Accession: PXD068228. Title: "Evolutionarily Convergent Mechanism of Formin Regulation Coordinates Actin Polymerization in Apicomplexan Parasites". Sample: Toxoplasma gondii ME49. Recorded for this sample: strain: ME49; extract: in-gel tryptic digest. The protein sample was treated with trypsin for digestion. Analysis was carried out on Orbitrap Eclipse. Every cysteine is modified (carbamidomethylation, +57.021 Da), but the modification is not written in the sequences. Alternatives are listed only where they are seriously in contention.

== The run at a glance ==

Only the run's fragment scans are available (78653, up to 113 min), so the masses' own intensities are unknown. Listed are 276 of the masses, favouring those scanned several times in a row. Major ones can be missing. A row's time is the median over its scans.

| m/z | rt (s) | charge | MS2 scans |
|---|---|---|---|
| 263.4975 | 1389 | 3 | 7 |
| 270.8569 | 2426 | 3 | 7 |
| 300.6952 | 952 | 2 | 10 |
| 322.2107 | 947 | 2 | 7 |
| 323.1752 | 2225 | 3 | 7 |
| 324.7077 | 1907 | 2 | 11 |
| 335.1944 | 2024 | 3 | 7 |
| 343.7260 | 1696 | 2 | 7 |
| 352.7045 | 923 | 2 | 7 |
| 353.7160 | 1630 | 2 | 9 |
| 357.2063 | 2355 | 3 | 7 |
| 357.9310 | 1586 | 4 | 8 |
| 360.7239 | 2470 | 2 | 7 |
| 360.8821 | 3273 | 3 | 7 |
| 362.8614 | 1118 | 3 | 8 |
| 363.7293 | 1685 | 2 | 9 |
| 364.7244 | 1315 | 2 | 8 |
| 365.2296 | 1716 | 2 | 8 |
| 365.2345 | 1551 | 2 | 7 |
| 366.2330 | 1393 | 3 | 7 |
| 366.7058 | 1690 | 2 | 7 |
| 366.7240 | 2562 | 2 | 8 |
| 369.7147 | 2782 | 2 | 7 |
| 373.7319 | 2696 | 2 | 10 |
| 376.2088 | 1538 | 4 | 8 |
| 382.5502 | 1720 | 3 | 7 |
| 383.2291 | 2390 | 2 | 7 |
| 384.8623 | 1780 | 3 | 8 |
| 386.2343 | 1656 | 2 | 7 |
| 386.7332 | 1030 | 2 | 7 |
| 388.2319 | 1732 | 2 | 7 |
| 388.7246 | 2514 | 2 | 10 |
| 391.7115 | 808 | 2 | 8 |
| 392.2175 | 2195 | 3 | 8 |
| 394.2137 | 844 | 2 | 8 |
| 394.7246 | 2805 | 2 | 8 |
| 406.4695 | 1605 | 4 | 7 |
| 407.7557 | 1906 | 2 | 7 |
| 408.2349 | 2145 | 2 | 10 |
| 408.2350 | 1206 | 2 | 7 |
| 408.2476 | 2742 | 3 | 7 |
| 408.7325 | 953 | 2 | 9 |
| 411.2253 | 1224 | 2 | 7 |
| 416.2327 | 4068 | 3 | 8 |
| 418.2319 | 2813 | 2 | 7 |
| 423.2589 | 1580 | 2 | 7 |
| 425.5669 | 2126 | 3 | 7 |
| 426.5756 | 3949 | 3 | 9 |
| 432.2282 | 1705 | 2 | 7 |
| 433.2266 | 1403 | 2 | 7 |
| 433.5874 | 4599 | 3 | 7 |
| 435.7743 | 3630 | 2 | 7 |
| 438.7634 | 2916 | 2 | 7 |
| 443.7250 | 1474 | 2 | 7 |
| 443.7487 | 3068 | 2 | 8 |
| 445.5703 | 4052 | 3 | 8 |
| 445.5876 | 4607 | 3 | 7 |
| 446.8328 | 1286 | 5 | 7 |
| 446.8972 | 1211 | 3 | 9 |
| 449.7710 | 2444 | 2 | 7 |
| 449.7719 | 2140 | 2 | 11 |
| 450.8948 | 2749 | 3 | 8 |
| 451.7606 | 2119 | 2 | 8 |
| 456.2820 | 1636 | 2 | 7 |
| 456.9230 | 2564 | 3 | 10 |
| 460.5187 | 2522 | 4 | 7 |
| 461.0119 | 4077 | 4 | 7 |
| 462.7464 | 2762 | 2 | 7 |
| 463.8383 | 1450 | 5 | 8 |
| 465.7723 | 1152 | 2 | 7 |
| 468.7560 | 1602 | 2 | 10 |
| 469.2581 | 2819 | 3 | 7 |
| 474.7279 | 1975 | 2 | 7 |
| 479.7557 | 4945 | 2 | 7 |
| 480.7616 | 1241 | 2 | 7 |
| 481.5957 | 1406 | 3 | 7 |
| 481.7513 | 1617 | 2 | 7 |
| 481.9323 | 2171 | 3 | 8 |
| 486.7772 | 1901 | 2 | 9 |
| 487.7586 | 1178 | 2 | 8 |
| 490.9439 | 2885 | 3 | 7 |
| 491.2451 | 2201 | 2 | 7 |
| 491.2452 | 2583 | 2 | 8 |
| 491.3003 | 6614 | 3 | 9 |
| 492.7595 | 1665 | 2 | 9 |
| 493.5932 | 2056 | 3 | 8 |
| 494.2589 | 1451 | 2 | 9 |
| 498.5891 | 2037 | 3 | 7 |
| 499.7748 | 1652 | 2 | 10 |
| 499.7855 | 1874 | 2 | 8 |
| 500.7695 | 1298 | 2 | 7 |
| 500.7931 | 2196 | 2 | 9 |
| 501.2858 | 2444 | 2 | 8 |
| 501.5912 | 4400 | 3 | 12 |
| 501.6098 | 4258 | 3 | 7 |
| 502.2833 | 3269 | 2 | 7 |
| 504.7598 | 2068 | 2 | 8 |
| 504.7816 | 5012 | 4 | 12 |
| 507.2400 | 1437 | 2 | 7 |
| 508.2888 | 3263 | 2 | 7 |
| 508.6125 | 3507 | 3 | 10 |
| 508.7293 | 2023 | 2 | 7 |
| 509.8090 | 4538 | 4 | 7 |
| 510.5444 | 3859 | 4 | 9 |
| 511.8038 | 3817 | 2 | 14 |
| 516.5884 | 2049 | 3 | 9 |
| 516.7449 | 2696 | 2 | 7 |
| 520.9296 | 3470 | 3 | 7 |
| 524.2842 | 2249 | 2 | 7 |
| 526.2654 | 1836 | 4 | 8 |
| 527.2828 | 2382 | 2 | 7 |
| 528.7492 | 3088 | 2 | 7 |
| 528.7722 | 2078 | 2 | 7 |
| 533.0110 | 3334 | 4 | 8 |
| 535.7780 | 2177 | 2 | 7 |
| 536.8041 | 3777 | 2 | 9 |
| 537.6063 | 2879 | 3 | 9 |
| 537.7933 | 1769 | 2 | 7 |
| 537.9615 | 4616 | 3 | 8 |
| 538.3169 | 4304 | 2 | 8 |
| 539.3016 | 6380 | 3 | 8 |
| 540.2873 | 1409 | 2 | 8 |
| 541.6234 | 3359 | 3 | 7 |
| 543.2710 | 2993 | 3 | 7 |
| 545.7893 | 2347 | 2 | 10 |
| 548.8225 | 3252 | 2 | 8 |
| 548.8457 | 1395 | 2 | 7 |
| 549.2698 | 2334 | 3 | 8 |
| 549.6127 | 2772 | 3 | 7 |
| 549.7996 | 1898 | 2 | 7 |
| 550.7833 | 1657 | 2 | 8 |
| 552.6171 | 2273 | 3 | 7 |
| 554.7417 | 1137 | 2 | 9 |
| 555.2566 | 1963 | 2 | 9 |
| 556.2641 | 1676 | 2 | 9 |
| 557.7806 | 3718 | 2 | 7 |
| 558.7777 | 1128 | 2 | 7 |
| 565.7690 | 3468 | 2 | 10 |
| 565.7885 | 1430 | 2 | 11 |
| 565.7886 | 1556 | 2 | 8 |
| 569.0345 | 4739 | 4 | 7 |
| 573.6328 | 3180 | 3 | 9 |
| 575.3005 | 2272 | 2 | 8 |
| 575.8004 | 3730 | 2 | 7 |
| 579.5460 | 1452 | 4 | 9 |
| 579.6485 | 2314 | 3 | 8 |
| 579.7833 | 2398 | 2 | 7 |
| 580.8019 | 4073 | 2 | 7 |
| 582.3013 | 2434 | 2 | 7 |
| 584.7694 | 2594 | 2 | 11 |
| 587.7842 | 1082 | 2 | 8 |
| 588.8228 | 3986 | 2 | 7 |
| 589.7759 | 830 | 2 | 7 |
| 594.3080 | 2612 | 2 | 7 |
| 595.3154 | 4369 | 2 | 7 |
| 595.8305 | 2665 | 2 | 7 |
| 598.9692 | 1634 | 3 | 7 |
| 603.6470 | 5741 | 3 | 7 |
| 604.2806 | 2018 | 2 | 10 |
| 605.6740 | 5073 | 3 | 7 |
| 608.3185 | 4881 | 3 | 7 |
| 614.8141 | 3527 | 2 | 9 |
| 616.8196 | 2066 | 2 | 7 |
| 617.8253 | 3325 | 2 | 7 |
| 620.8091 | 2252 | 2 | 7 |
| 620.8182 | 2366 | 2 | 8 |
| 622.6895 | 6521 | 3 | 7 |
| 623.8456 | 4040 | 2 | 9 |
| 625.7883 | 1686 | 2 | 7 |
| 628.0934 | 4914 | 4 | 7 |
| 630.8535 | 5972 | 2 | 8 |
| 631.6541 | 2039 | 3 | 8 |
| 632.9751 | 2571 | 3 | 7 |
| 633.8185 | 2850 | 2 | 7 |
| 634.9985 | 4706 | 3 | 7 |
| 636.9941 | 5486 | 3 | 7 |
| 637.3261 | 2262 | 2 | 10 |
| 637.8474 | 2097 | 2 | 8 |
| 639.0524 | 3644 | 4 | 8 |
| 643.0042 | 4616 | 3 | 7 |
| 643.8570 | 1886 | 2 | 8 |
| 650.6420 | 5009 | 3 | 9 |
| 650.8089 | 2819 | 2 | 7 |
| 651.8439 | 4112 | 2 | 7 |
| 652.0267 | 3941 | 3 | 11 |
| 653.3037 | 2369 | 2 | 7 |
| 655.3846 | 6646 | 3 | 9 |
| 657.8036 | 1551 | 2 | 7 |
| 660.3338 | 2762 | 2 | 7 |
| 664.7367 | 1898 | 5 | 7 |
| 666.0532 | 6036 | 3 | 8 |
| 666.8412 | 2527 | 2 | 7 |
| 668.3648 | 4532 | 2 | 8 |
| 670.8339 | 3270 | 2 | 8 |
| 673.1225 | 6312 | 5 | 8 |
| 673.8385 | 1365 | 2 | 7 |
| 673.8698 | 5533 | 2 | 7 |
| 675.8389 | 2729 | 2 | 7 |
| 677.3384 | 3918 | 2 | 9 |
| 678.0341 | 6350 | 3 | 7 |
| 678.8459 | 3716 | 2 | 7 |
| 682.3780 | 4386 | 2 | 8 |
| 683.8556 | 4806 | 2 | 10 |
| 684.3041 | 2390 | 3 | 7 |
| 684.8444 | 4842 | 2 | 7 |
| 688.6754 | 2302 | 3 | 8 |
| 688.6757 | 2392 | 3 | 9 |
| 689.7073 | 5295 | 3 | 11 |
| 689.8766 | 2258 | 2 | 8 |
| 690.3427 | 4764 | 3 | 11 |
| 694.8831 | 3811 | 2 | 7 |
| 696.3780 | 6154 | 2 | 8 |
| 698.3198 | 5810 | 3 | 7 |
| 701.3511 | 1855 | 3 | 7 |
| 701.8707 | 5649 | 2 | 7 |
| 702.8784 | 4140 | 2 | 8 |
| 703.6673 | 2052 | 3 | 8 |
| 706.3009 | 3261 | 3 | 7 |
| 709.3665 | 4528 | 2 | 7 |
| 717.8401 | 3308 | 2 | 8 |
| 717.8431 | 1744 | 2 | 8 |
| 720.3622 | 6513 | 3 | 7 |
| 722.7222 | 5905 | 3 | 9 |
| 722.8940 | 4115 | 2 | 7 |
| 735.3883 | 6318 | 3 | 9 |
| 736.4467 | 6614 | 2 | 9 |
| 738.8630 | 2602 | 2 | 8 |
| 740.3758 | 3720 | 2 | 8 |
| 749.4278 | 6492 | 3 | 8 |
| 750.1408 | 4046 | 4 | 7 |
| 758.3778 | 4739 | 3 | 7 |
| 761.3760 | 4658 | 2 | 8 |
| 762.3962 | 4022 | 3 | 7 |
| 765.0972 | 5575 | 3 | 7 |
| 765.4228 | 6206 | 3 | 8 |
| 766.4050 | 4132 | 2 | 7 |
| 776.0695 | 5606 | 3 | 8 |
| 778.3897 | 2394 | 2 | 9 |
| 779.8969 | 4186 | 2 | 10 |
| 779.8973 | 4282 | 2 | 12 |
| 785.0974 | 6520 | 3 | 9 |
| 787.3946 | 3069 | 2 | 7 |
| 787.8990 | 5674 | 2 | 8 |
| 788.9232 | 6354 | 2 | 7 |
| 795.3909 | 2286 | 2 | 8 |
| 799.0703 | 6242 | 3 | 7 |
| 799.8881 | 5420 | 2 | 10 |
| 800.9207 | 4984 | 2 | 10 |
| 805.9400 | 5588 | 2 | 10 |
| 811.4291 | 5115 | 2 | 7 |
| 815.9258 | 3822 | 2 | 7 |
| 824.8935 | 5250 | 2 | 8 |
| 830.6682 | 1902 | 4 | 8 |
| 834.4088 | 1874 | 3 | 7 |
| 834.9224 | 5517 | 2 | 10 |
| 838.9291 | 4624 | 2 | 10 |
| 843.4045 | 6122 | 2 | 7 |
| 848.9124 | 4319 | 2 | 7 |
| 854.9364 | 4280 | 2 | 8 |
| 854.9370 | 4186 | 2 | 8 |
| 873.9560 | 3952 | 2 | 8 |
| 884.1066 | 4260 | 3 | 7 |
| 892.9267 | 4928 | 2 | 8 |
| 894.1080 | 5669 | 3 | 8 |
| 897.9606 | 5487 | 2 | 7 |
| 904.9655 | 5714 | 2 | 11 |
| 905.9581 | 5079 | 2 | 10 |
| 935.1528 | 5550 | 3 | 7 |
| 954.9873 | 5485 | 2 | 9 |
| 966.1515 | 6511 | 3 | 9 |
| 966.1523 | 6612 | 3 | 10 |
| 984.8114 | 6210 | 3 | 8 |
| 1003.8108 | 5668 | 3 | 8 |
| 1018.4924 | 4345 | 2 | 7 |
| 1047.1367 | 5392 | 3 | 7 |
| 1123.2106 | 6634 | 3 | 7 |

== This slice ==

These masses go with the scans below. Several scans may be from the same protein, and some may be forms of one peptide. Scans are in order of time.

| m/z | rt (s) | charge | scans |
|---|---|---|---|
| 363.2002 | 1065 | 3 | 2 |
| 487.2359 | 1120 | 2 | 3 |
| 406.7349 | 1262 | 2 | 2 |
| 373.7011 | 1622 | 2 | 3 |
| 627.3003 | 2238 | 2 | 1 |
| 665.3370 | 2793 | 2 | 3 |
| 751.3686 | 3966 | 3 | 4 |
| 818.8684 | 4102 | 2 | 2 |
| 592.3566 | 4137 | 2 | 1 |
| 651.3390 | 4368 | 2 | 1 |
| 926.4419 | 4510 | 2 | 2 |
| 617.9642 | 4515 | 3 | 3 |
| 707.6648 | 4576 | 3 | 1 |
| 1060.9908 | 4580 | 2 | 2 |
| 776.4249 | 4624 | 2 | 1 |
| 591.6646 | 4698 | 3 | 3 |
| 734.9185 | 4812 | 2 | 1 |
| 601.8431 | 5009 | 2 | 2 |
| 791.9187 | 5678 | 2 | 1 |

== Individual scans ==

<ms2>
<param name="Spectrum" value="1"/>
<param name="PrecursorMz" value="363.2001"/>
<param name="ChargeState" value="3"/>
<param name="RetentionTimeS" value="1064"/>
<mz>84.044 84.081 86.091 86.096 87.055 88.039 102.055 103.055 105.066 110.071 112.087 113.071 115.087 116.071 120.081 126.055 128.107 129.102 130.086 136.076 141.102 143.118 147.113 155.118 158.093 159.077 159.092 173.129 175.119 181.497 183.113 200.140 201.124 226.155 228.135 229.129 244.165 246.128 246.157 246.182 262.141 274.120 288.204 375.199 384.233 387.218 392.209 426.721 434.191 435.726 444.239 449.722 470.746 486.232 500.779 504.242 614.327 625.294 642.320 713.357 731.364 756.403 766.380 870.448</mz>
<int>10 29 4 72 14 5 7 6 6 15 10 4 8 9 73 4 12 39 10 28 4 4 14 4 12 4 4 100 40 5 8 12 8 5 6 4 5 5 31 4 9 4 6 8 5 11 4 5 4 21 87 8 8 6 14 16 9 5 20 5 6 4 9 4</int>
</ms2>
Ranking:
1) SINLREEAR | high
Protein: Uncharacterized protein (TGME49_206480, A0A125YZ97)
Peak annotations: [(175.119, "y1+"), (246.157, "y2+"), (375.199, "y3+"), (504.242, "y4+"), (387.218, "y6++"), (444.239, "y7++"), (500.779, "y8++"), (201.124, "b2+"), (158.093, "y1-NH3+"), (229.129, "y2-NH3+"), (486.232, "y4-H2O+"), (756.403, "y6-NH3+"), (870.448, "y7-NH3+"), (435.726, "y7-NH3++"), (183.113, "b2-H2O+"), (173.129, "a2+"), (200.140, "internal IN-CO"), (228.135, "internal IN"), (384.233, "internal NLR"), (84.044, "imm(E-H2O)"), (86.096, "imm(L/I)"), (87.055, "imm(N)"), (102.055, "imm(E)"), (112.087, "imm(R-NH3)")]

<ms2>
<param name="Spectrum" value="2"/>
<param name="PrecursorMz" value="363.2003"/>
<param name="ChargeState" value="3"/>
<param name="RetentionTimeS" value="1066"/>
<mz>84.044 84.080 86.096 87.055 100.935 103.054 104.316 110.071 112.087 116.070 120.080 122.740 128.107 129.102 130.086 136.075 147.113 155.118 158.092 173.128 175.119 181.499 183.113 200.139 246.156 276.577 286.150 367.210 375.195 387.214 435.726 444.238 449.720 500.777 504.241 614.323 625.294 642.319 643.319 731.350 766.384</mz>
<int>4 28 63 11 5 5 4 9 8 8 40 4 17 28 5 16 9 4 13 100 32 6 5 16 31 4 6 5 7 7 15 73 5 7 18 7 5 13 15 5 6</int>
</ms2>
The same precursor as scan 1 and at about the same time. Shared peaks include scan 1's y1+, y2+, y3+, y4+, y6++, y7++ and y8++.
Ranking:
1) SINLREEAR | high
Protein: Uncharacterized protein (TGME49_206480, A0A125YZ97)
Peak annotations: [(175.119, "y1+"), (246.156, "y2+"), (375.195, "y3+"), (504.241, "y4+"), (387.214, "y6++"), (444.238, "y7++"), (500.777, "y8++"), (158.092, "y1-NH3+"), (643.319, "y5-NH3+"), (435.726, "y7-NH3++"), (183.113, "b2-H2O+"), (173.128, "a2+"), (286.150, "internal RE"), (84.044, "imm(E-H2O)"), (86.096, "imm(L/I)"), (87.055, "imm(N)"), (112.087, "imm(R-NH3)")]

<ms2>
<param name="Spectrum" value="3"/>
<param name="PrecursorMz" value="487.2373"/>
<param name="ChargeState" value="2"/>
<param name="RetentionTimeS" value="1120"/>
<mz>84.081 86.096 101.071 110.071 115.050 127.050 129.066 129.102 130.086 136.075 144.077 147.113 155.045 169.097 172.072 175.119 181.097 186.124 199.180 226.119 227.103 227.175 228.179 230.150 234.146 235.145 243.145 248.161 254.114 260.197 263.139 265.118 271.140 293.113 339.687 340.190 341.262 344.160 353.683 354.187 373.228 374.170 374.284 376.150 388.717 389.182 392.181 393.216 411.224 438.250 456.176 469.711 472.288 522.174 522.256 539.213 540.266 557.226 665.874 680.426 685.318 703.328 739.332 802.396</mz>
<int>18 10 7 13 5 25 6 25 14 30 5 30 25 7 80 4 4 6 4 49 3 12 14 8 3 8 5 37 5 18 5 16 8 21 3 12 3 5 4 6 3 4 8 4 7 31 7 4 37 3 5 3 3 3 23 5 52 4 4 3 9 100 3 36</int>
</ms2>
Ranking:
1) GNVYEYTK | high
Protein: Uncharacterized protein (TGME49_206480, A0A125YZ97)
Peak annotations: [(147.113, "y1+"), (248.161, "y2+"), (411.224, "y3+"), (540.266, "y4+"), (703.328, "y5+"), (802.396, "y6+"), (172.072, "b2+"), (271.140, "b3+"), (129.102, "y1-H2O+"), (130.086, "y1-NH3+"), (230.150, "y2-H2O+"), (393.216, "y3-H2O+"), (522.256, "y4-H2O+"), (685.318, "y5-H2O+"), (155.045, "b2-NH3+"), (254.114, "b3-NH3+"), (144.077, "a2+"), (243.145, "a3+"), (235.145, "internal VY-CO"), (263.139, "internal VY"), (265.118, "internal YT"), (293.113, "internal YE"), (374.170, "internal VYE-H2O"), (392.181, "internal VYE"), (456.176, "internal YEY"), (557.226, "internal YEYT"), (84.081, "imm(K-NH3)"), (136.075, "imm(Y)")]

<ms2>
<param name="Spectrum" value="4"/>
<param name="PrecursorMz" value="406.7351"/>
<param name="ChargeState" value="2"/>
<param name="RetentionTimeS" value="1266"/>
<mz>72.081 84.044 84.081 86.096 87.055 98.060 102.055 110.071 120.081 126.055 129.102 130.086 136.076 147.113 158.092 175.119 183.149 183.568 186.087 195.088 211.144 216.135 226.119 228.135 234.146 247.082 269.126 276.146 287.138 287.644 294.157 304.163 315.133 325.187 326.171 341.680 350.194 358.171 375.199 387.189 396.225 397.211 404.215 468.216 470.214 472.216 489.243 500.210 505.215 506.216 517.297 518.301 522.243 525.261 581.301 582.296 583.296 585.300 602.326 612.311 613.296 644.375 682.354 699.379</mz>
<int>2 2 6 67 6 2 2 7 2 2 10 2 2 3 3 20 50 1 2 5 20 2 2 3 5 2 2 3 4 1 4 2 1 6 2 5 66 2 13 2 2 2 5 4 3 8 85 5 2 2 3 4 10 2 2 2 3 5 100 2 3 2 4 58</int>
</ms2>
Ranking:
1) LPLNAER | high
Protein: Uncharacterized protein (TGME49_206480, A0A125YZ97)
Peak annotations: [(175.119, "y1+"), (304.163, "y2+"), (375.199, "y3+"), (489.243, "y4+"), (602.326, "y5+"), (699.379, "y6+"), (350.194, "y6++"), (211.144, "b2+"), (158.092, "y1-NH3+"), (287.138, "y2-NH3+"), (358.171, "y3-NH3+"), (472.216, "y4-NH3+"), (585.300, "y5-NH3+"), (682.354, "y6-NH3+"), (341.680, "y6-NH3++"), (183.149, "a2+"), (186.087, "internal NA"), (228.135, "internal LN"), (315.133, "internal NAE"), (325.187, "internal PLN"), (396.225, "internal PLNA"), (84.044, "imm(E-H2O)"), (86.096, "imm(L/I)"), (87.055, "imm(N)"), (102.055, "imm(E)")]
Probable co-eluting peptide: HGVNNLLSM[+15.9949]SK, charge 3, m/z 405.88; its peaks: y1+ 147.113, b2+ 195.088, y2+ 234.146, b3+ 294.157, y4+ 468.216, b5+ 522.243, y5+ 581.301

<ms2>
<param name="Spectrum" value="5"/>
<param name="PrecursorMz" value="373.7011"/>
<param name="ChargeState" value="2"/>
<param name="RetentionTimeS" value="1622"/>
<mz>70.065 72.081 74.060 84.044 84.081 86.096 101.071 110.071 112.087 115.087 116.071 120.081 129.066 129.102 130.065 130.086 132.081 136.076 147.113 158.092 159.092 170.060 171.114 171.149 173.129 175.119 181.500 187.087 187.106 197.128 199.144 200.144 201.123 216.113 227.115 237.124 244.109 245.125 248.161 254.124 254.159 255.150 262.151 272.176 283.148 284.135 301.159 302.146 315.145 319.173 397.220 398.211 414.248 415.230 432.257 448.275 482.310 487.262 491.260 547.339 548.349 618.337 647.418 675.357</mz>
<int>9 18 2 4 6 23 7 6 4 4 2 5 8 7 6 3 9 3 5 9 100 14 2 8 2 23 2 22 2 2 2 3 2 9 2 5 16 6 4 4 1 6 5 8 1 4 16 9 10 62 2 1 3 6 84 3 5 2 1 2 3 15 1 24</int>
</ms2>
Ranking:
1) AGWLGSR | high
Protein: Transmembrane protein (TGME49_232260, A0A125YGI5)
Peak annotations: [(175.119, "y1+"), (262.151, "y2+"), (319.173, "y3+"), (432.257, "y4+"), (618.337, "y5+"), (675.357, "y6+"), (129.066, "b2+"), (315.145, "b3+"), (158.092, "y1-NH3+"), (245.125, "y2-NH3+"), (301.159, "y3-H2O+"), (302.146, "y3-NH3+"), (414.248, "y4-H2O+"), (415.230, "y4-NH3+"), (101.071, "a2+"), (171.114, "internal LG"), (216.113, "internal GW-CO"), (244.109, "internal GW"), (86.096, "imm(L/I)"), (112.087, "imm(R-NH3)"), (159.092, "imm(W)")]

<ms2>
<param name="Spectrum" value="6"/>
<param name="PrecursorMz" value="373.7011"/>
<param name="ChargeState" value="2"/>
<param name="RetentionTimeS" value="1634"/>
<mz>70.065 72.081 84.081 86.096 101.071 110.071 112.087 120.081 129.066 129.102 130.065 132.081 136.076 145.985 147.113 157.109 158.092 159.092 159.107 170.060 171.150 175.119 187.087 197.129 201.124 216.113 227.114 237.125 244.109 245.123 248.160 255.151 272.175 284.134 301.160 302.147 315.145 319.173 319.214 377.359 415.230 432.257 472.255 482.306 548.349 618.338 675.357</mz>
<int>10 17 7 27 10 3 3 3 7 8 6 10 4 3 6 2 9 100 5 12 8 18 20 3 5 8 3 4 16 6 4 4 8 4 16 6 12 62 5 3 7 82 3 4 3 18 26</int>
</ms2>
The same precursor as scan 5 and at about the same time. Recurring here: scan 5's b2+, b3+, y1+, y3+, y4+, y5+ and y6+.
Ranking:
1) AGWLGSR | high
Protein: Transmembrane protein (TGME49_232260, A0A125YGI5)
Peak annotations: [(175.119, "y1+"), (319.173, "y3+"), (432.257, "y4+"), (618.338, "y5+"), (675.357, "y6+"), (129.066, "b2+"), (315.145, "b3+"), (157.109, "y1-H2O+"), (158.092, "y1-NH3+"), (245.123, "y2-NH3+"), (301.160, "y3-H2O+"), (302.147, "y3-NH3+"), (415.230, "y4-NH3+"), (101.071, "a2+"), (216.113, "internal GW-CO"), (244.109, "internal GW"), (86.096, "imm(L/I)"), (112.087, "imm(R-NH3)"), (159.092, "imm(W)")]

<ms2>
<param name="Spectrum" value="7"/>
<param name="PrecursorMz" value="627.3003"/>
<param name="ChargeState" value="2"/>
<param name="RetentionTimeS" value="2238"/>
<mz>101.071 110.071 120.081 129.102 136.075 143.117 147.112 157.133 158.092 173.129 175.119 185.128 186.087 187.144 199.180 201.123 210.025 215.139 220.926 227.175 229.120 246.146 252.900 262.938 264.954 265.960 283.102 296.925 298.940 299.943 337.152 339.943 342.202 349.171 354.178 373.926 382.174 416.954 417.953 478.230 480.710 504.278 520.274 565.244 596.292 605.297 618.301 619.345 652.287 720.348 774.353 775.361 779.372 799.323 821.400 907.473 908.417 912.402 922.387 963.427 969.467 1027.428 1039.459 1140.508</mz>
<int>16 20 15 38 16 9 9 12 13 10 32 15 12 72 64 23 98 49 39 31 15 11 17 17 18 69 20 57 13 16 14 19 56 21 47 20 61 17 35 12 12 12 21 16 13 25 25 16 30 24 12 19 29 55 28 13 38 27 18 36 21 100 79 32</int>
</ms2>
Ranking:
1) ILDIM[+15.9949]SSEKDS | high
Protein: Cytochrome c, putative (TGME49_229420, A0A125YS54)
Peak annotations: [(349.171, "y3+"), (565.244, "y5+"), (652.287, "y6+"), (799.323, "y7+"), (912.402, "y8+"), (1027.428, "y9+"), (1140.508, "y10+"), (227.175, "b2+"), (342.202, "b3+"), (963.427, "y9-CH4SO+"), (199.180, "a2+"), (618.301, "parent-H2O++")]

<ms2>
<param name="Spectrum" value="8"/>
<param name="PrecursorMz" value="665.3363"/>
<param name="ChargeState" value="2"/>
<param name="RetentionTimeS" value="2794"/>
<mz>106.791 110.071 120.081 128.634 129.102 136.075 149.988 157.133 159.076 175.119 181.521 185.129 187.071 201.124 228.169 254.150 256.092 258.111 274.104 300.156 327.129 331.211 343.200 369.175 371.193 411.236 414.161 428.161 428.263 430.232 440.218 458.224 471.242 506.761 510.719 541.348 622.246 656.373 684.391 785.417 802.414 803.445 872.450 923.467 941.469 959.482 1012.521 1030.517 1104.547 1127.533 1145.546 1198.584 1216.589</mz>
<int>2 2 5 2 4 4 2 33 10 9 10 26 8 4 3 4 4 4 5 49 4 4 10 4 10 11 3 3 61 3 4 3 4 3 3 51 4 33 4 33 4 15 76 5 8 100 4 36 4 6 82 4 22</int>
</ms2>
Ranking:
1) LADASSEDLPGVR | high
Protein: Transmembrane protein (TGME49_232260, A0A125YGI5)
Peak annotations: [(175.119, "y1+"), (331.211, "y3+"), (428.263, "y4+"), (541.348, "y5+"), (656.373, "y6+"), (785.417, "y7+"), (872.450, "y8+"), (959.482, "y9+"), (1030.517, "y10+"), (1145.546, "y11+"), (1216.589, "y12+"), (185.129, "b2+"), (300.156, "b3+"), (371.193, "b4+"), (458.224, "b5+"), (411.236, "y4-NH3+"), (941.469, "y9-H2O+"), (471.242, "y9-H2O++"), (506.761, "y10-H2O++"), (1127.533, "y11-H2O+"), (1198.584, "y12-H2O+"), (440.218, "b5-H2O+"), (157.133, "a2+"), (343.200, "a4+"), (430.232, "a5+"), (159.076, "internal AS"), (187.071, "internal AD"), (254.150, "internal PGV"), (256.092, "internal DAS-H2O"), (258.111, "internal ADA"), (274.104, "internal DAS")]

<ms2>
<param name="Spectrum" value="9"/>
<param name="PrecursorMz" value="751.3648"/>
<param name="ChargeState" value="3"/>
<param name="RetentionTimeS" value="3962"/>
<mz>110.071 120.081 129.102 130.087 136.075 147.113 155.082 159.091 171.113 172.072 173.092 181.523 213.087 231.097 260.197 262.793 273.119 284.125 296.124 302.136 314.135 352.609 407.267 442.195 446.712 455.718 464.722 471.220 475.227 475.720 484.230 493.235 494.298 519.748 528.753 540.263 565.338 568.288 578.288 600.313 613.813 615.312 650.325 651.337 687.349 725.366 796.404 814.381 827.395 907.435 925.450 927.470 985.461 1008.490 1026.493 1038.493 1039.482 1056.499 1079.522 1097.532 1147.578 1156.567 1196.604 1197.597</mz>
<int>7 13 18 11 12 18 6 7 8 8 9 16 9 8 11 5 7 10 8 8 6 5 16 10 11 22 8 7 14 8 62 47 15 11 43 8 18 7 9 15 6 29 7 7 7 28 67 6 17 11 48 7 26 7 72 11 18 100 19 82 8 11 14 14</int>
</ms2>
Ranking:
1) NGTKVDPDTGAVATEACASFLK | high
Protein: Uncharacterized protein (TGME49_206480, A0A125YZ97)
Peak annotations: [(147.113, "y1+"), (260.197, "y2+"), (407.267, "y3+"), (494.298, "y4+"), (565.338, "y5+"), (725.366, "y6+"), (796.404, "y7+"), (925.450, "y8+"), (1026.493, "y9+"), (1097.532, "y10+"), (1196.604, "y11+"), (172.072, "b2+"), (273.119, "b3+"), (615.312, "b6+"), (827.395, "b8+"), (464.722, "b9++"), (985.461, "b10+"), (493.235, "b10++"), (1056.499, "b11+"), (528.753, "b11++"), (578.288, "b12++"), (613.813, "b13++"), (129.102, "y1-H2O+"), (130.087, "y1-NH3+"), (907.435, "y8-H2O+"), (1008.490, "y9-H2O+"), (1079.522, "y10-H2O+"), (540.263, "y10-H2O++"), (455.718, "b9-H2O++"), (484.230, "b10-H2O++"), (1038.493, "b11-H2O+"), (1039.482, "b11-NH3+"), (519.748, "b11-H2O++"), (155.082, "internal AT-H2O"), (171.113, "internal AV"), (173.092, "internal AT"), (213.087, "internal DP"), (231.097, "internal TE"), (284.125, "internal ATE-H2O"), (296.124, "internal PDT-H2O"), (302.136, "internal ATE"), (314.135, "internal PDT"), (442.195, "internal PDTGA"), (120.081, "imm(F)"), (1197.597, "y11+ iso1")]

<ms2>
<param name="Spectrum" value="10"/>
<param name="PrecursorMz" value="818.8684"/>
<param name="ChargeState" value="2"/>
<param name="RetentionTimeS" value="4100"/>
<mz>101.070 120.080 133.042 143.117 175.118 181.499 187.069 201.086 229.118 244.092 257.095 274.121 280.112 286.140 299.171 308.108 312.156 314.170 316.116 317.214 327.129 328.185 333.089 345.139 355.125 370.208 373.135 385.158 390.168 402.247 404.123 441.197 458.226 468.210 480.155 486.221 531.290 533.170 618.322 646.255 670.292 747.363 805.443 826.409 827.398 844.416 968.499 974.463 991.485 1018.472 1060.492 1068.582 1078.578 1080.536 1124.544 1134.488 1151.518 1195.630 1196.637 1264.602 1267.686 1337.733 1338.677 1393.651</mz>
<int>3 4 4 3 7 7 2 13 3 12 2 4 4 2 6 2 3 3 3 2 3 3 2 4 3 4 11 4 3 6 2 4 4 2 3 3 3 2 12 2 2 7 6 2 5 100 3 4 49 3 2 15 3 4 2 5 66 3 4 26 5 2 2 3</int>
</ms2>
Ranking:
1) GDAELCFPESENLR | high
Protein: Transmembrane protein (TGME49_232260, A0A125YGI5)
Peak annotations: [(175.118, "y1+"), (402.247, "y3+"), (531.290, "y4+"), (618.322, "y5+"), (747.363, "y6+"), (844.416, "y7+"), (991.485, "y8+"), (1151.518, "y9+"), (1264.602, "y10+"), (1393.651, "y11+"), (244.092, "b3+"), (373.135, "b4+"), (486.221, "b5+"), (646.255, "b6+"), (826.409, "y7-H2O+"), (827.398, "y7-NH3+"), (974.463, "y8-NH3+"), (1134.488, "y9-NH3+"), (355.125, "b4-H2O+"), (468.210, "b5-H2O+"), (345.139, "a4+"), (458.226, "a5+"), (201.086, "internal AE"), (274.121, "internal LC"), (280.112, "internal CF-CO"), (308.108, "internal CF"), (314.170, "internal AEL"), (316.116, "internal DAE"), (120.080, "imm(F)"), (133.042, "imm(C(cam))")]

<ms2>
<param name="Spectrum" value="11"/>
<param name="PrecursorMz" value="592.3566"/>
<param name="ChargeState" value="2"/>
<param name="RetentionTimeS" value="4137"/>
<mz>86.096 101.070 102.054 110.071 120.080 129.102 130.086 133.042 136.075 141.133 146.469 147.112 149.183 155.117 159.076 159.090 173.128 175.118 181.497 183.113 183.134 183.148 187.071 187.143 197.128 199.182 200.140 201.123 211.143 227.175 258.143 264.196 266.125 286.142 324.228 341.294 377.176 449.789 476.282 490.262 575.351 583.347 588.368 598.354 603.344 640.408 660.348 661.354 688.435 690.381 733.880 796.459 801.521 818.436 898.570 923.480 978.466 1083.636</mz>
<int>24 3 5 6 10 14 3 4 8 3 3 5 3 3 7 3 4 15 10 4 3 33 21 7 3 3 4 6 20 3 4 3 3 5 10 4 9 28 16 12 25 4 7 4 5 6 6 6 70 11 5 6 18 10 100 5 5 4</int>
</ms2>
Ranking:
1) GEVPILVTTVR | high
Protein: Digestive organ expansion factor-like protein (TGME49_270960, S8EYG2)
Peak annotations: [(175.118, "y1+"), (476.282, "y4+"), (575.351, "y5+"), (688.435, "y6+"), (801.521, "y7+"), (898.570, "y8+"), (449.789, "y8++"), (187.071, "b2+"), (286.142, "b3+"), (159.076, "a2+"), (258.143, "a3+"), (583.347, "parent-H2O++"), (173.128, "internal VT-CO"), (183.113, "internal VT-H2O"), (183.148, "internal PI-CO"), (197.128, "internal VP"), (199.182, "internal IL-CO"), (201.123, "internal VT"), (211.143, "internal PI"), (227.175, "internal IL"), (324.228, "internal PIL"), (86.096, "imm(L/I)"), (102.054, "imm(E)")]

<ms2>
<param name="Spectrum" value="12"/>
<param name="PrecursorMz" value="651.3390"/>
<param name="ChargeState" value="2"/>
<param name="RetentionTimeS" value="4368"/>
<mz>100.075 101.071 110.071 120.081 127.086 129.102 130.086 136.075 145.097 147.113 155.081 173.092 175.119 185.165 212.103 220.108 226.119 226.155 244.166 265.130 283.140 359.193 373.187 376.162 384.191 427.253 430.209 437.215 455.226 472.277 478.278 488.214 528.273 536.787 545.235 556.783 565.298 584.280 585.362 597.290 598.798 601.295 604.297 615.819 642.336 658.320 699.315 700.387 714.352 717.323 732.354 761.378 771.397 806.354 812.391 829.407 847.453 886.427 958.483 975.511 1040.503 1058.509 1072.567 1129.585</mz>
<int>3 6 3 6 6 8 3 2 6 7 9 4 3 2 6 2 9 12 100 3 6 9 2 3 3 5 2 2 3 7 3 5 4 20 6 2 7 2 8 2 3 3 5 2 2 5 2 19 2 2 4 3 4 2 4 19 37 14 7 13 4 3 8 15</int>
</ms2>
Ranking:
1) ATGPQFDILDPK | high
Protein: Uncharacterized protein (TGME49_206480, A0A125YZ97)
Peak annotations: [(147.113, "y1+"), (244.166, "y2+"), (359.193, "y3+"), (472.277, "y4+"), (585.362, "y5+"), (700.387, "y6+"), (847.453, "y7+"), (975.511, "y8+"), (1072.567, "y9+"), (536.787, "y9++"), (1129.585, "y10+"), (565.298, "y10++"), (615.819, "y11++"), (173.092, "b2+"), (455.226, "b5+"), (717.323, "b7+"), (1058.509, "b10+"), (129.102, "y1-H2O+"), (130.086, "y1-NH3+"), (226.155, "y2-H2O+"), (958.483, "y8-NH3+"), (528.273, "y9-NH3++"), (556.783, "y10-NH3++"), (155.081, "b2-H2O+"), (212.103, "b3-H2O+"), (437.215, "b5-H2O+"), (584.280, "b6-H2O+"), (699.315, "b7-H2O+"), (812.391, "b8-H2O+"), (1040.503, "b10-H2O+"), (145.097, "a2+"), (642.336, "parent-H2O++"), (226.119, "internal PQ"), (283.140, "internal GPQ"), (373.187, "internal PQF"), (384.191, "internal TGPQ"), (430.209, "internal GPQF"), (488.214, "internal PQFD"), (601.295, "internal PQFDI"), (101.071, "imm(Q)"), (120.081, "imm(F)")]

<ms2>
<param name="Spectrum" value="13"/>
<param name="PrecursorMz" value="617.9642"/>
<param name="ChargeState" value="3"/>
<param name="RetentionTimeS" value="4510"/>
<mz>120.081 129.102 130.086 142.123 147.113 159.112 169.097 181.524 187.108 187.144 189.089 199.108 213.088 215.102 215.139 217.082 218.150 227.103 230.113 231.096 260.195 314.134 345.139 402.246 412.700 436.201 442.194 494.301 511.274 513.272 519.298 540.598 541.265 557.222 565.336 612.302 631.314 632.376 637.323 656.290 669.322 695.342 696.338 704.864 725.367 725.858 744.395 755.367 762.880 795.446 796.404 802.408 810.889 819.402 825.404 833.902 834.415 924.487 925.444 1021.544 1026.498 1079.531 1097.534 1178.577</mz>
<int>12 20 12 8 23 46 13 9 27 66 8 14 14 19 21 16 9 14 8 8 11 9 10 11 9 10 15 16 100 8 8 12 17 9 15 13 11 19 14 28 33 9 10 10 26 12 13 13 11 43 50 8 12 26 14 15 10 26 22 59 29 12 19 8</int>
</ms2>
Compared with scan 9, the neutral mass is about 400.20 Da lighter. The peaks in common include scan 9's y2+, y4+, y5+, y6+, y7+, y8+, y9+ and y10+. Moved by the same mass: scan 9's b11+ to 656.290 (b7+ here).
Ranking:
1) VDPDTGAVATEACASFLK | high
Protein: Uncharacterized protein (TGME49_206480, A0A125YZ97)
Peak annotations: [(147.113, "y1+"), (260.195, "y2+"), (494.301, "y4+"), (565.336, "y5+"), (725.367, "y6+"), (796.404, "y7+"), (925.444, "y8+"), (1026.498, "y9+"), (1097.534, "y10+"), (819.402, "y16++"), (215.102, "b2+"), (656.290, "b7+"), (755.367, "b8+"), (129.102, "y1-H2O+"), (130.086, "y1-NH3+"), (1079.531, "y10-H2O+"), (1178.577, "y11-H2O+"), (810.889, "y16-NH3++"), (187.108, "a2+"), (230.113, "internal TGA"), (314.134, "internal PDT"), (345.139, "internal DTGA"), (442.194, "internal PDTGA"), (541.265, "internal PDTGAV"), (120.081, "imm(F)")]

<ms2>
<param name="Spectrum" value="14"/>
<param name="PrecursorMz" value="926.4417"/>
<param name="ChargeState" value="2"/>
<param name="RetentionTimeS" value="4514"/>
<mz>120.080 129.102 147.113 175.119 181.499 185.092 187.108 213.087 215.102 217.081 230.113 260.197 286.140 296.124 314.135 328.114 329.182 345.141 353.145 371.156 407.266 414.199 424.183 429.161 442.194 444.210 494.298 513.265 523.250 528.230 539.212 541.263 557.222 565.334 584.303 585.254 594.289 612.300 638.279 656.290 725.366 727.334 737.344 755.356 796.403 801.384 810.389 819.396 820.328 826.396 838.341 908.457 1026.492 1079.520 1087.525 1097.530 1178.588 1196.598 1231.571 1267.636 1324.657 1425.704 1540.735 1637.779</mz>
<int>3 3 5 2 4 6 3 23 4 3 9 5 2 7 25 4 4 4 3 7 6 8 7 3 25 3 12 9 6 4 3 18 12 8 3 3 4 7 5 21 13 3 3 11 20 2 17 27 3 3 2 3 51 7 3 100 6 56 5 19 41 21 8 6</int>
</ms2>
Same neutral mass as scan 13, at another charge and at about the same time. Shared peaks include scan 13's y2+, y4+, y5+, y6+, y7+, y9+, y10+ and y16++.
Ranking:
1) VDPDTGAVATEACASFLK | high
Protein: Uncharacterized protein (TGME49_206480, A0A125YZ97)
Peak annotations: [(147.113, "y1+"), (260.197, "y2+"), (407.266, "y3+"), (494.298, "y4+"), (565.334, "y5+"), (725.366, "y6+"), (796.403, "y7+"), (1026.492, "y9+"), (1097.530, "y10+"), (1196.598, "y11+"), (1267.636, "y12+"), (1324.657, "y13+"), (1425.704, "y14+"), (1540.735, "y15+"), (1637.779, "y16+"), (819.396, "y16++"), (215.102, "b2+"), (528.230, "b5+"), (585.254, "b6+"), (656.290, "b7+"), (755.356, "b8+"), (826.396, "b9+"), (129.102, "y1-H2O+"), (1079.520, "y10-H2O+"), (1178.588, "y11-H2O+"), (810.389, "y16-H2O++"), (638.279, "b7-H2O+"), (737.344, "b8-H2O+"), (187.108, "a2+"), (185.092, "internal DP-CO"), (213.087, "internal DP"), (217.081, "internal DT"), (230.113, "internal TGA"), (296.124, "internal PDT-H2O"), (314.135, "internal PDT"), (328.114, "internal DPD"), (329.182, "internal TGAV"), (345.141, "internal DTGA"), (371.156, "internal PDTG"), (429.161, "internal DPDT"), (442.194, "internal PDTGA"), (541.263, "internal PDTGAV"), (120.080, "imm(F)")]

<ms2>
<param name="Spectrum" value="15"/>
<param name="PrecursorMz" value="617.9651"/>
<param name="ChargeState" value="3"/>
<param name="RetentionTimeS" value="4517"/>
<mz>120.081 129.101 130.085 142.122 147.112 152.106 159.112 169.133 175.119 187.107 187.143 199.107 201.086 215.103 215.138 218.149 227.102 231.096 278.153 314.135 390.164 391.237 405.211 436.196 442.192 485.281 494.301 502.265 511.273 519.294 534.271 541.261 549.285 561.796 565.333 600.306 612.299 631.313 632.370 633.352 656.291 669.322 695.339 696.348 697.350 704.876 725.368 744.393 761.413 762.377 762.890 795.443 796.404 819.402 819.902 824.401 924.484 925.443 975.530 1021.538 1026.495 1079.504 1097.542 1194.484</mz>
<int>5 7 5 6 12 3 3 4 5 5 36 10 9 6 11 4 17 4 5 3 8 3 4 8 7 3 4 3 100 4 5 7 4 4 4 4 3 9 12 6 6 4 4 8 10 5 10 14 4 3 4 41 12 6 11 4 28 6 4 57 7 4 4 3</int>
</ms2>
The same precursor as scan 13 and at about the same time. The peaks in common include that scan's y4+, y5+, y6+, y7+, y8+, y9+, y10+ and y16++.
Ranking:
1) VDPDTGAVATEACASFLK | high
Protein: Uncharacterized protein (TGME49_206480, A0A125YZ97)
Peak annotations: [(147.112, "y1+"), (494.301, "y4+"), (565.333, "y5+"), (725.368, "y6+"), (796.404, "y7+"), (925.443, "y8+"), (1026.495, "y9+"), (1097.542, "y10+"), (819.402, "y16++"), (215.103, "b2+"), (656.291, "b7+"), (129.101, "y1-H2O+"), (130.085, "y1-NH3+"), (1079.504, "y10-H2O+"), (187.107, "a2+"), (612.299, "parent-NH3+++"), (120.081, "imm(F)"), (819.902, "y16++ iso1")]

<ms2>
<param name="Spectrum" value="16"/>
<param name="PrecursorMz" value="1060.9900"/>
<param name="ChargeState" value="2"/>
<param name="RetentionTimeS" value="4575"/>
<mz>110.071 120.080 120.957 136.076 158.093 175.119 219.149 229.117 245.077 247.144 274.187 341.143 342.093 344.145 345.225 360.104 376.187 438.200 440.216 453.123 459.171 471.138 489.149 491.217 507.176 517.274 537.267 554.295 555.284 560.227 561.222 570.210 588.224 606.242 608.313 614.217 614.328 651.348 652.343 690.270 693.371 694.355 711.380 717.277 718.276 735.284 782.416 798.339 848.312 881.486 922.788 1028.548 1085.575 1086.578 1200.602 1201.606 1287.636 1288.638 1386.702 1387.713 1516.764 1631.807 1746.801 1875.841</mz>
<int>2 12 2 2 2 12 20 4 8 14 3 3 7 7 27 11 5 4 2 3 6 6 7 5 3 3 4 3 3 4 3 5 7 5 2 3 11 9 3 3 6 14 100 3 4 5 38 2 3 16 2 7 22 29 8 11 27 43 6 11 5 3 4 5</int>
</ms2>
Ranking:
1) FVEDDEVSDGFVAPPGDAVR | high
Protein: Cytochrome c, putative (TGME49_229420, A0A125YS54)
Peak annotations: [(175.119, "y1+"), (274.187, "y2+"), (345.225, "y3+"), (517.274, "y5+"), (614.328, "y6+"), (711.380, "y7+"), (782.416, "y8+"), (881.486, "y9+"), (1028.548, "y10+"), (1085.575, "y11+"), (1200.602, "y12+"), (1287.636, "y13+"), (1386.702, "y14+"), (247.144, "b2+"), (376.187, "b3+"), (491.217, "b4+"), (606.242, "b5+"), (735.284, "b6+"), (158.093, "y1-NH3+"), (693.371, "y7-H2O+"), (694.355, "y7-NH3+"), (717.277, "b6-H2O+"), (219.149, "a2+"), (229.117, "internal VE"), (245.077, "internal ED"), (342.093, "internal EDD-H2O"), (344.145, "internal VED"), (360.104, "internal EDD"), (438.200, "internal PPGDA"), (440.216, "internal PGDAV"), (459.171, "internal VEDD"), (489.149, "internal EDDE"), (537.267, "internal PPGDAV"), (120.080, "imm(F)"), (1086.578, "y11+ iso1"), (1201.606, "y12+ iso1"), (1288.638, "y13+ iso1")]

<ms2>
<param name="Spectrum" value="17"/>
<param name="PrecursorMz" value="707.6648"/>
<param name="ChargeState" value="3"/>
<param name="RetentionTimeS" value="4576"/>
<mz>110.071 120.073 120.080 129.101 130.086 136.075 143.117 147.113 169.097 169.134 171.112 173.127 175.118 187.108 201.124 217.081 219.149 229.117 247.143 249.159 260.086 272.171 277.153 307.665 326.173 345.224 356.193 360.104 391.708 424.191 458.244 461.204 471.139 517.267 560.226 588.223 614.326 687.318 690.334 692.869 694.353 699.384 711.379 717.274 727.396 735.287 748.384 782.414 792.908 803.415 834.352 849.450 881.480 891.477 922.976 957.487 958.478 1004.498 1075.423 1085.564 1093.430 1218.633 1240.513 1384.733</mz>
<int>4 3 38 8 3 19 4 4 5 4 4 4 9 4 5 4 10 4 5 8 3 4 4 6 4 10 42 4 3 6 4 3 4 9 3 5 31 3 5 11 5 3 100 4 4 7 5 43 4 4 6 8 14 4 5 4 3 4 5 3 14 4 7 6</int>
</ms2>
Same neutral mass as scan 16, in a different charge state and at about the same time. Recurring here: that scan's y1+, y3+, y5+, y6+, y7+, y8+, y9+ and y11+.
Ranking:
1) FVEDDEVSDGFVAPPGDAVR | high
Protein: Cytochrome c, putative (TGME49_229420, A0A125YS54)
Peak annotations: [(175.118, "y1+"), (345.224, "y3+"), (517.267, "y5+"), (614.326, "y6+"), (307.665, "y6++"), (711.379, "y7+"), (356.193, "y7++"), (782.414, "y8+"), (391.708, "y8++"), (881.480, "y9+"), (1085.564, "y11+"), (247.143, "b2+"), (735.287, "b6+"), (834.352, "b7+"), (1093.430, "b10+"), (1240.513, "b11+"), (694.353, "y7-NH3+"), (588.223, "b5-H2O+"), (717.274, "b6-H2O+"), (1075.423, "b10-H2O+"), (219.149, "a2+"), (143.117, "internal VA-CO"), (169.097, "internal AP"), (171.112, "internal VA"), (187.108, "internal VS"), (201.124, "internal VE-CO"), (229.117, "internal VE"), (260.086, "internal SDG"), (360.104, "internal EDD"), (120.080, "imm(F)")]

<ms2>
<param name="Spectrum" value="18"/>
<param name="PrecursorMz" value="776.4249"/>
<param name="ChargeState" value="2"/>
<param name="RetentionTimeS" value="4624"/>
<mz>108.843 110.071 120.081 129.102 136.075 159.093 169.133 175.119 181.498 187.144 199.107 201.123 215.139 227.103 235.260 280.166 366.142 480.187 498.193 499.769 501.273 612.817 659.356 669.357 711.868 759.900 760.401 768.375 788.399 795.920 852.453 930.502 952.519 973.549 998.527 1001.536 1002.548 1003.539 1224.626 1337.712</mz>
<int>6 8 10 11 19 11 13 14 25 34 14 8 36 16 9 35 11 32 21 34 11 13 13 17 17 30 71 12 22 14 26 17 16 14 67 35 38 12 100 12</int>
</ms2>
Ranking:
1) TIIPEPLEQAAVDR | fairly high
Protein: Uncharacterized protein (TGRH88_014260, A0A7J6KCC6)
Peak annotations: [(175.119, "y1+"), (659.356, "y6+"), (788.399, "y7+"), (998.527, "y9+"), (499.769, "y9++"), (1224.626, "y11+"), (612.817, "y11++"), (1337.712, "y12+"), (669.357, "y12++"), (215.139, "b2+"), (1003.539, "b9-H2O+"), (187.144, "a2+"), (199.107, "internal PE-CO"), (227.103, "internal PE")]

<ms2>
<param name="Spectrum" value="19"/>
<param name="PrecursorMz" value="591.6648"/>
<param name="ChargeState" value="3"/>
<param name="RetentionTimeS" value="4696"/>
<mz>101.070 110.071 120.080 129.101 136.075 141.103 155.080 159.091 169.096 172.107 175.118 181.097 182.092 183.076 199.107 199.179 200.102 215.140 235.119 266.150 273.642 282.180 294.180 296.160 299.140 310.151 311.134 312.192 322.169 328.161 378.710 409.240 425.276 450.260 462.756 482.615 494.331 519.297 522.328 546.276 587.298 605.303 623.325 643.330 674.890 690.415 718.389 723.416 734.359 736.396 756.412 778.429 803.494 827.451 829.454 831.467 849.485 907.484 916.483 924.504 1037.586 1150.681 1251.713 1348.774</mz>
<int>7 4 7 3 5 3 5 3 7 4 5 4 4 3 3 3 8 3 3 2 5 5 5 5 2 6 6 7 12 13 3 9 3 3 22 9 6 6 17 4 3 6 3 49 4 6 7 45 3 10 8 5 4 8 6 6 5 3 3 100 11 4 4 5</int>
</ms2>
Ranking:
1) QAQPPTLLPALPHSFR | high
Protein: Transmembrane protein (TGME49_232260, A0A125YGI5)
Peak annotations: [(175.118, "y1+"), (546.276, "y4+"), (273.642, "y4++"), (643.330, "y5+"), (322.169, "y5++"), (756.412, "y6+"), (378.710, "y6++"), (827.451, "y7+"), (924.504, "y8+"), (462.756, "y8++"), (1037.586, "y9+"), (519.297, "y9++"), (1150.681, "y10+"), (1251.713, "y11+"), (1348.774, "y12+"), (674.890, "y12++"), (723.416, "y13++"), (482.615, "y13+++"), (200.102, "b2+"), (328.161, "b3+"), (736.396, "b7+"), (849.485, "b8+"), (907.484, "y8-NH3+"), (182.092, "b2-H2O+"), (183.076, "b2-NH3+"), (310.151, "b3-H2O+"), (311.134, "b3-NH3+"), (605.303, "b6-H2O+"), (718.389, "b7-H2O+"), (831.467, "b8-H2O+"), (101.070, "a1+"), (172.107, "a2+"), (141.103, "internal PA-CO"), (169.096, "internal PA"), (181.097, "internal PT-H2O"), (199.107, "internal PT"), (215.140, "internal TL"), (235.119, "internal PH"), (282.180, "internal LPA"), (294.180, "internal PTL-H2O"), (296.160, "internal PPT"), (312.192, "internal PTL"), (425.276, "internal PTLL"), (522.328, "internal PPTLL"), (110.071, "imm(H)"), (120.080, "imm(F)")]

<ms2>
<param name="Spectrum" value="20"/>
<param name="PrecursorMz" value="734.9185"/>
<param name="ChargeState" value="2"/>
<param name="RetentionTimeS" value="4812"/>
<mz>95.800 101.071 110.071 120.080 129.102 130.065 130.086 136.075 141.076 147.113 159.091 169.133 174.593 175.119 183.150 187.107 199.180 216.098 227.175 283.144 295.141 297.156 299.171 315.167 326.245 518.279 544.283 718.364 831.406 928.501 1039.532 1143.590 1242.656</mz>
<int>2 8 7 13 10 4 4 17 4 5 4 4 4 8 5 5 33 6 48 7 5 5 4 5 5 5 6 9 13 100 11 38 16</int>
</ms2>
Ranking:
1) LLVSQPLAELEEK | high
Protein: Uncharacterized protein (TGRH88_014260, A0A7J6KCC6)
Peak annotations: [(147.113, "y1+"), (518.279, "y4+"), (718.364, "y6+"), (928.501, "y8+"), (1143.590, "y10+"), (1242.656, "y11+"), (227.175, "b2+"), (326.245, "b3+"), (129.102, "y1-H2O+"), (130.086, "y1-NH3+"), (1039.532, "y9-NH3+"), (199.180, "a2+"), (187.107, "internal VS"), (216.098, "internal SQ"), (297.156, "internal VSQ-H2O"), (315.167, "internal VSQ"), (101.071, "imm(Q)")]

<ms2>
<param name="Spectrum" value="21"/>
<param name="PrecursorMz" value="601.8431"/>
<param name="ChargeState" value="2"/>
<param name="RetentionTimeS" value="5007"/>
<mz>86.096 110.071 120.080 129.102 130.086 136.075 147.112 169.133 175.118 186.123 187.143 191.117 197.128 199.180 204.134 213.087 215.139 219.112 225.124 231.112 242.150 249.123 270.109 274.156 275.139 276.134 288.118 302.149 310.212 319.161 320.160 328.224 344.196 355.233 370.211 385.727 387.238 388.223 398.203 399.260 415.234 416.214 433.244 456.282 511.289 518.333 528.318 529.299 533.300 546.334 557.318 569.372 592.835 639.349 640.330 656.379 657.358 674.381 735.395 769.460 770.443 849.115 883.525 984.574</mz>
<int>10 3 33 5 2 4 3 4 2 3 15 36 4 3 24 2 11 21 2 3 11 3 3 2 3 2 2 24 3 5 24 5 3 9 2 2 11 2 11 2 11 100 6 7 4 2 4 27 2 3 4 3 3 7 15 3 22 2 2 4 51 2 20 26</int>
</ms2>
Ranking:
1) AFTLLQIPDGK | high
Protein: Digestive organ expansion factor-like protein (TGME49_270960, S8EYG2)
Peak annotations: [(147.112, "y1+"), (204.134, "y2+"), (319.161, "y3+"), (416.214, "y4+"), (529.299, "y5+"), (657.358, "y6+"), (770.443, "y7+"), (385.727, "y7++"), (883.525, "y8+"), (984.574, "y9+"), (219.112, "b2+"), (320.160, "b3+"), (433.244, "b4+"), (546.334, "b5+"), (674.381, "b6+"), (129.102, "y1-H2O+"), (130.086, "y1-NH3+"), (186.123, "y2-H2O+"), (398.203, "y4-H2O+"), (511.289, "y5-H2O+"), (639.349, "y6-H2O+"), (640.330, "y6-NH3+"), (557.318, "y10-H2O++"), (302.149, "b3-H2O+"), (415.234, "b4-H2O+"), (528.318, "b5-H2O+"), (656.379, "b6-H2O+"), (769.460, "b7-H2O+"), (191.117, "a2+"), (518.333, "a5+"), (592.835, "parent-H2O++"), (187.143, "internal TL-CO"), (197.128, "internal TL-H2O"), (213.087, "internal PD"), (215.139, "internal TL"), (231.112, "internal FT-H2O"), (242.150, "internal LQ"), (249.123, "internal FT"), (270.109, "internal PDG"), (310.212, "internal TLL-H2O"), (328.224, "internal TLL"), (355.233, "internal LLQ"), (456.282, "internal TLLQ"), (86.096, "imm(L/I)"), (120.080, "imm(F)")]

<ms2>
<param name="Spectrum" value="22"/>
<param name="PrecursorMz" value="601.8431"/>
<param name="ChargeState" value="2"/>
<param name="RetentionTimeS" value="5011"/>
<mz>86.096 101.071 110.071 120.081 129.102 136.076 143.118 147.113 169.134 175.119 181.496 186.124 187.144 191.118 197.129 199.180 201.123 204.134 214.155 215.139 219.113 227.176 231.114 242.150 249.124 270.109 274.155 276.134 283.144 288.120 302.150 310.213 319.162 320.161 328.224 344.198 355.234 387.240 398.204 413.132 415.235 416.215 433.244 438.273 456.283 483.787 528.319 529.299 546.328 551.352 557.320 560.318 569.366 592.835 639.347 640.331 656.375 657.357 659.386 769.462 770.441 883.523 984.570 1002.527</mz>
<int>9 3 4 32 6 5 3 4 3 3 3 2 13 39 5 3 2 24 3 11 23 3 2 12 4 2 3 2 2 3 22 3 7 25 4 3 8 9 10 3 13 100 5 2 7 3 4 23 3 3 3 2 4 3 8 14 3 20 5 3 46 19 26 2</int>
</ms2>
Same precursor as scan 21 and at about the same time. Recurring here: that scan's y2+, y3+, y4+, y5+, y6+, y7+, y8+ and y9+.
Ranking:
1) AFTLLQIPDGK | high
Protein: Digestive organ expansion factor-like protein (TGME49_270960, S8EYG2)
Peak annotations: [(147.113, "y1+"), (204.134, "y2+"), (319.162, "y3+"), (416.215, "y4+"), (529.299, "y5+"), (657.357, "y6+"), (770.441, "y7+"), (883.523, "y8+"), (984.570, "y9+"), (219.113, "b2+"), (320.161, "b3+"), (433.244, "b4+"), (546.328, "b5+"), (129.102, "y1-H2O+"), (186.124, "y2-H2O+"), (398.204, "y4-H2O+"), (639.347, "y6-H2O+"), (640.331, "y6-NH3+"), (483.787, "y9-H2O++"), (557.320, "y10-H2O++"), (302.150, "b3-H2O+"), (415.235, "b4-H2O+"), (528.319, "b5-H2O+"), (656.375, "b6-H2O+"), (769.462, "b7-H2O+"), (191.118, "a2+"), (592.835, "parent-H2O++"), (187.144, "internal TL-CO"), (197.129, "internal TL-H2O"), (199.180, "internal LL-CO"), (214.155, "internal LQ-CO"), (215.139, "internal TL"), (227.176, "internal LL"), (231.114, "internal FT-H2O"), (242.150, "internal LQ"), (249.124, "internal FT"), (270.109, "internal PDG"), (310.213, "internal TLL-H2O"), (328.224, "internal TLL"), (355.234, "internal LLQ"), (456.283, "internal TLLQ"), (86.096, "imm(L/I)"), (101.071, "imm(Q)"), (120.081, "imm(F)")]

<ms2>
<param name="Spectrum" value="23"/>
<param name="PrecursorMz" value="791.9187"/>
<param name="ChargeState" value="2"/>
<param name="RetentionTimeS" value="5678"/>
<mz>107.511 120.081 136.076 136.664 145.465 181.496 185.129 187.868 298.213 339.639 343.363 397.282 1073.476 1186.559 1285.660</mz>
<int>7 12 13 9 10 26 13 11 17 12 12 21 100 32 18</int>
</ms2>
Ranking:
1) ALIVLPSYLDYCR | fairly high
Protein: Digestive organ expansion factor-like protein (TGME49_270960, S8EYG2)
Peak annotations: [(1073.476, "y8+"), (1186.559, "y9+"), (185.129, "b2+"), (298.213, "b3+"), (397.282, "b4+"), (136.076, "imm(Y)")]

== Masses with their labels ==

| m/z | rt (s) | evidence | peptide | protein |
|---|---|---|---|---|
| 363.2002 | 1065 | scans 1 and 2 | SINLREEAR | Uncharacterized protein (A0A125YZ97) |
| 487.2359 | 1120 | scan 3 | GNVYEYTK | Uncharacterized protein (A0A125YZ97) |
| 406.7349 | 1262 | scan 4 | LPLNAER | Uncharacterized protein (A0A125YZ97) |
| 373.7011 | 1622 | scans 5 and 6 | AGWLGSR | Transmembrane protein (A0A125YGI5) |
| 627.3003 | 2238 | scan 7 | ILDIM[+15.9949]SSEKDS | Cytochrome c, putative (A0A125YS54) |
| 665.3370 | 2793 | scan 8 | LADASSEDLPGVR | Transmembrane protein (A0A125YGI5) |
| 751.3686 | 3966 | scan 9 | NGTKVDPDTGAVATEACASFLK | Uncharacterized protein (A0A125YZ97) |
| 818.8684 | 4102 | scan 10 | GDAELCFPESENLR | Transmembrane protein (A0A125YGI5) |
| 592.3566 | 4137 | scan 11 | GEVPILVTTVR | Digestive organ expansion factor-like protein (S8EYG2) |
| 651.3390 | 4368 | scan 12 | ATGPQFDILDPK | Uncharacterized protein (A0A125YZ97) |
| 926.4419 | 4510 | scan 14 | VDPDTGAVATEACASFLK | Uncharacterized protein (A0A125YZ97) |
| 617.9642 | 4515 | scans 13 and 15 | VDPDTGAVATEACASFLK | Uncharacterized protein (A0A125YZ97) |
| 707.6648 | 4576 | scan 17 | FVEDDEVSDGFVAPPGDAVR | Cytochrome c, putative (A0A125YS54) |
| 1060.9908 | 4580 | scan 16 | FVEDDEVSDGFVAPPGDAVR | Cytochrome c, putative (A0A125YS54) |
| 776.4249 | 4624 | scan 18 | TIIPEPLEQAAVDR | Uncharacterized protein (A0A7J6KCC6) |
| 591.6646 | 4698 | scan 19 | QAQPPTLLPALPHSFR | Transmembrane protein (A0A125YGI5) |
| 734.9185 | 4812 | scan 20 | LLVSQPLAELEEK | Uncharacterized protein (A0A7J6KCC6) |
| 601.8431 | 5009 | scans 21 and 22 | AFTLLQIPDGK | Digestive organ expansion factor-like protein (S8EYG2) |
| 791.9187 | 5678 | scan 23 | ALIVLPSYLDYCR | Digestive organ expansion factor-like protein (S8EYG2) |

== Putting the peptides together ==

- Scans 1, 2, 3, 4, 9, 12, 13, 14 and 15: 6 peptides of Uncharacterized protein (TGME49_206480, A0A125YZ97). These scans cover residues 80-100, 158-164 and 171-200 of its 207 residues.
- Scans 5, 6, 8, 10 and 19: 4 peptides of Transmembrane protein (TGME49_232260, A0A125YGI5). These scans cover residues 110-145 and 233-246 of its 306 residues.
- Scans 7, 16 and 17: 2 peptides of Cytochrome c, putative (TGME49_229420, A0A125YS54). These scans cover residues 18-37 and 153-163 of its 163 residues.
- Scans 11, 21, 22 and 23: 3 peptides of Digestive organ expansion factor-like protein (TGME49_270960, S8EYG2). These scans cover residues 1078-1090, 1124-1134 and 1228-1238 of its 1243 residues.
- Scans 18 and 20: 2 peptides of Uncharacterized protein (TGRH88_014260, A0A7J6KCC6). These scans cover residues 484-497 and 2401-2413 of its 3371 residues.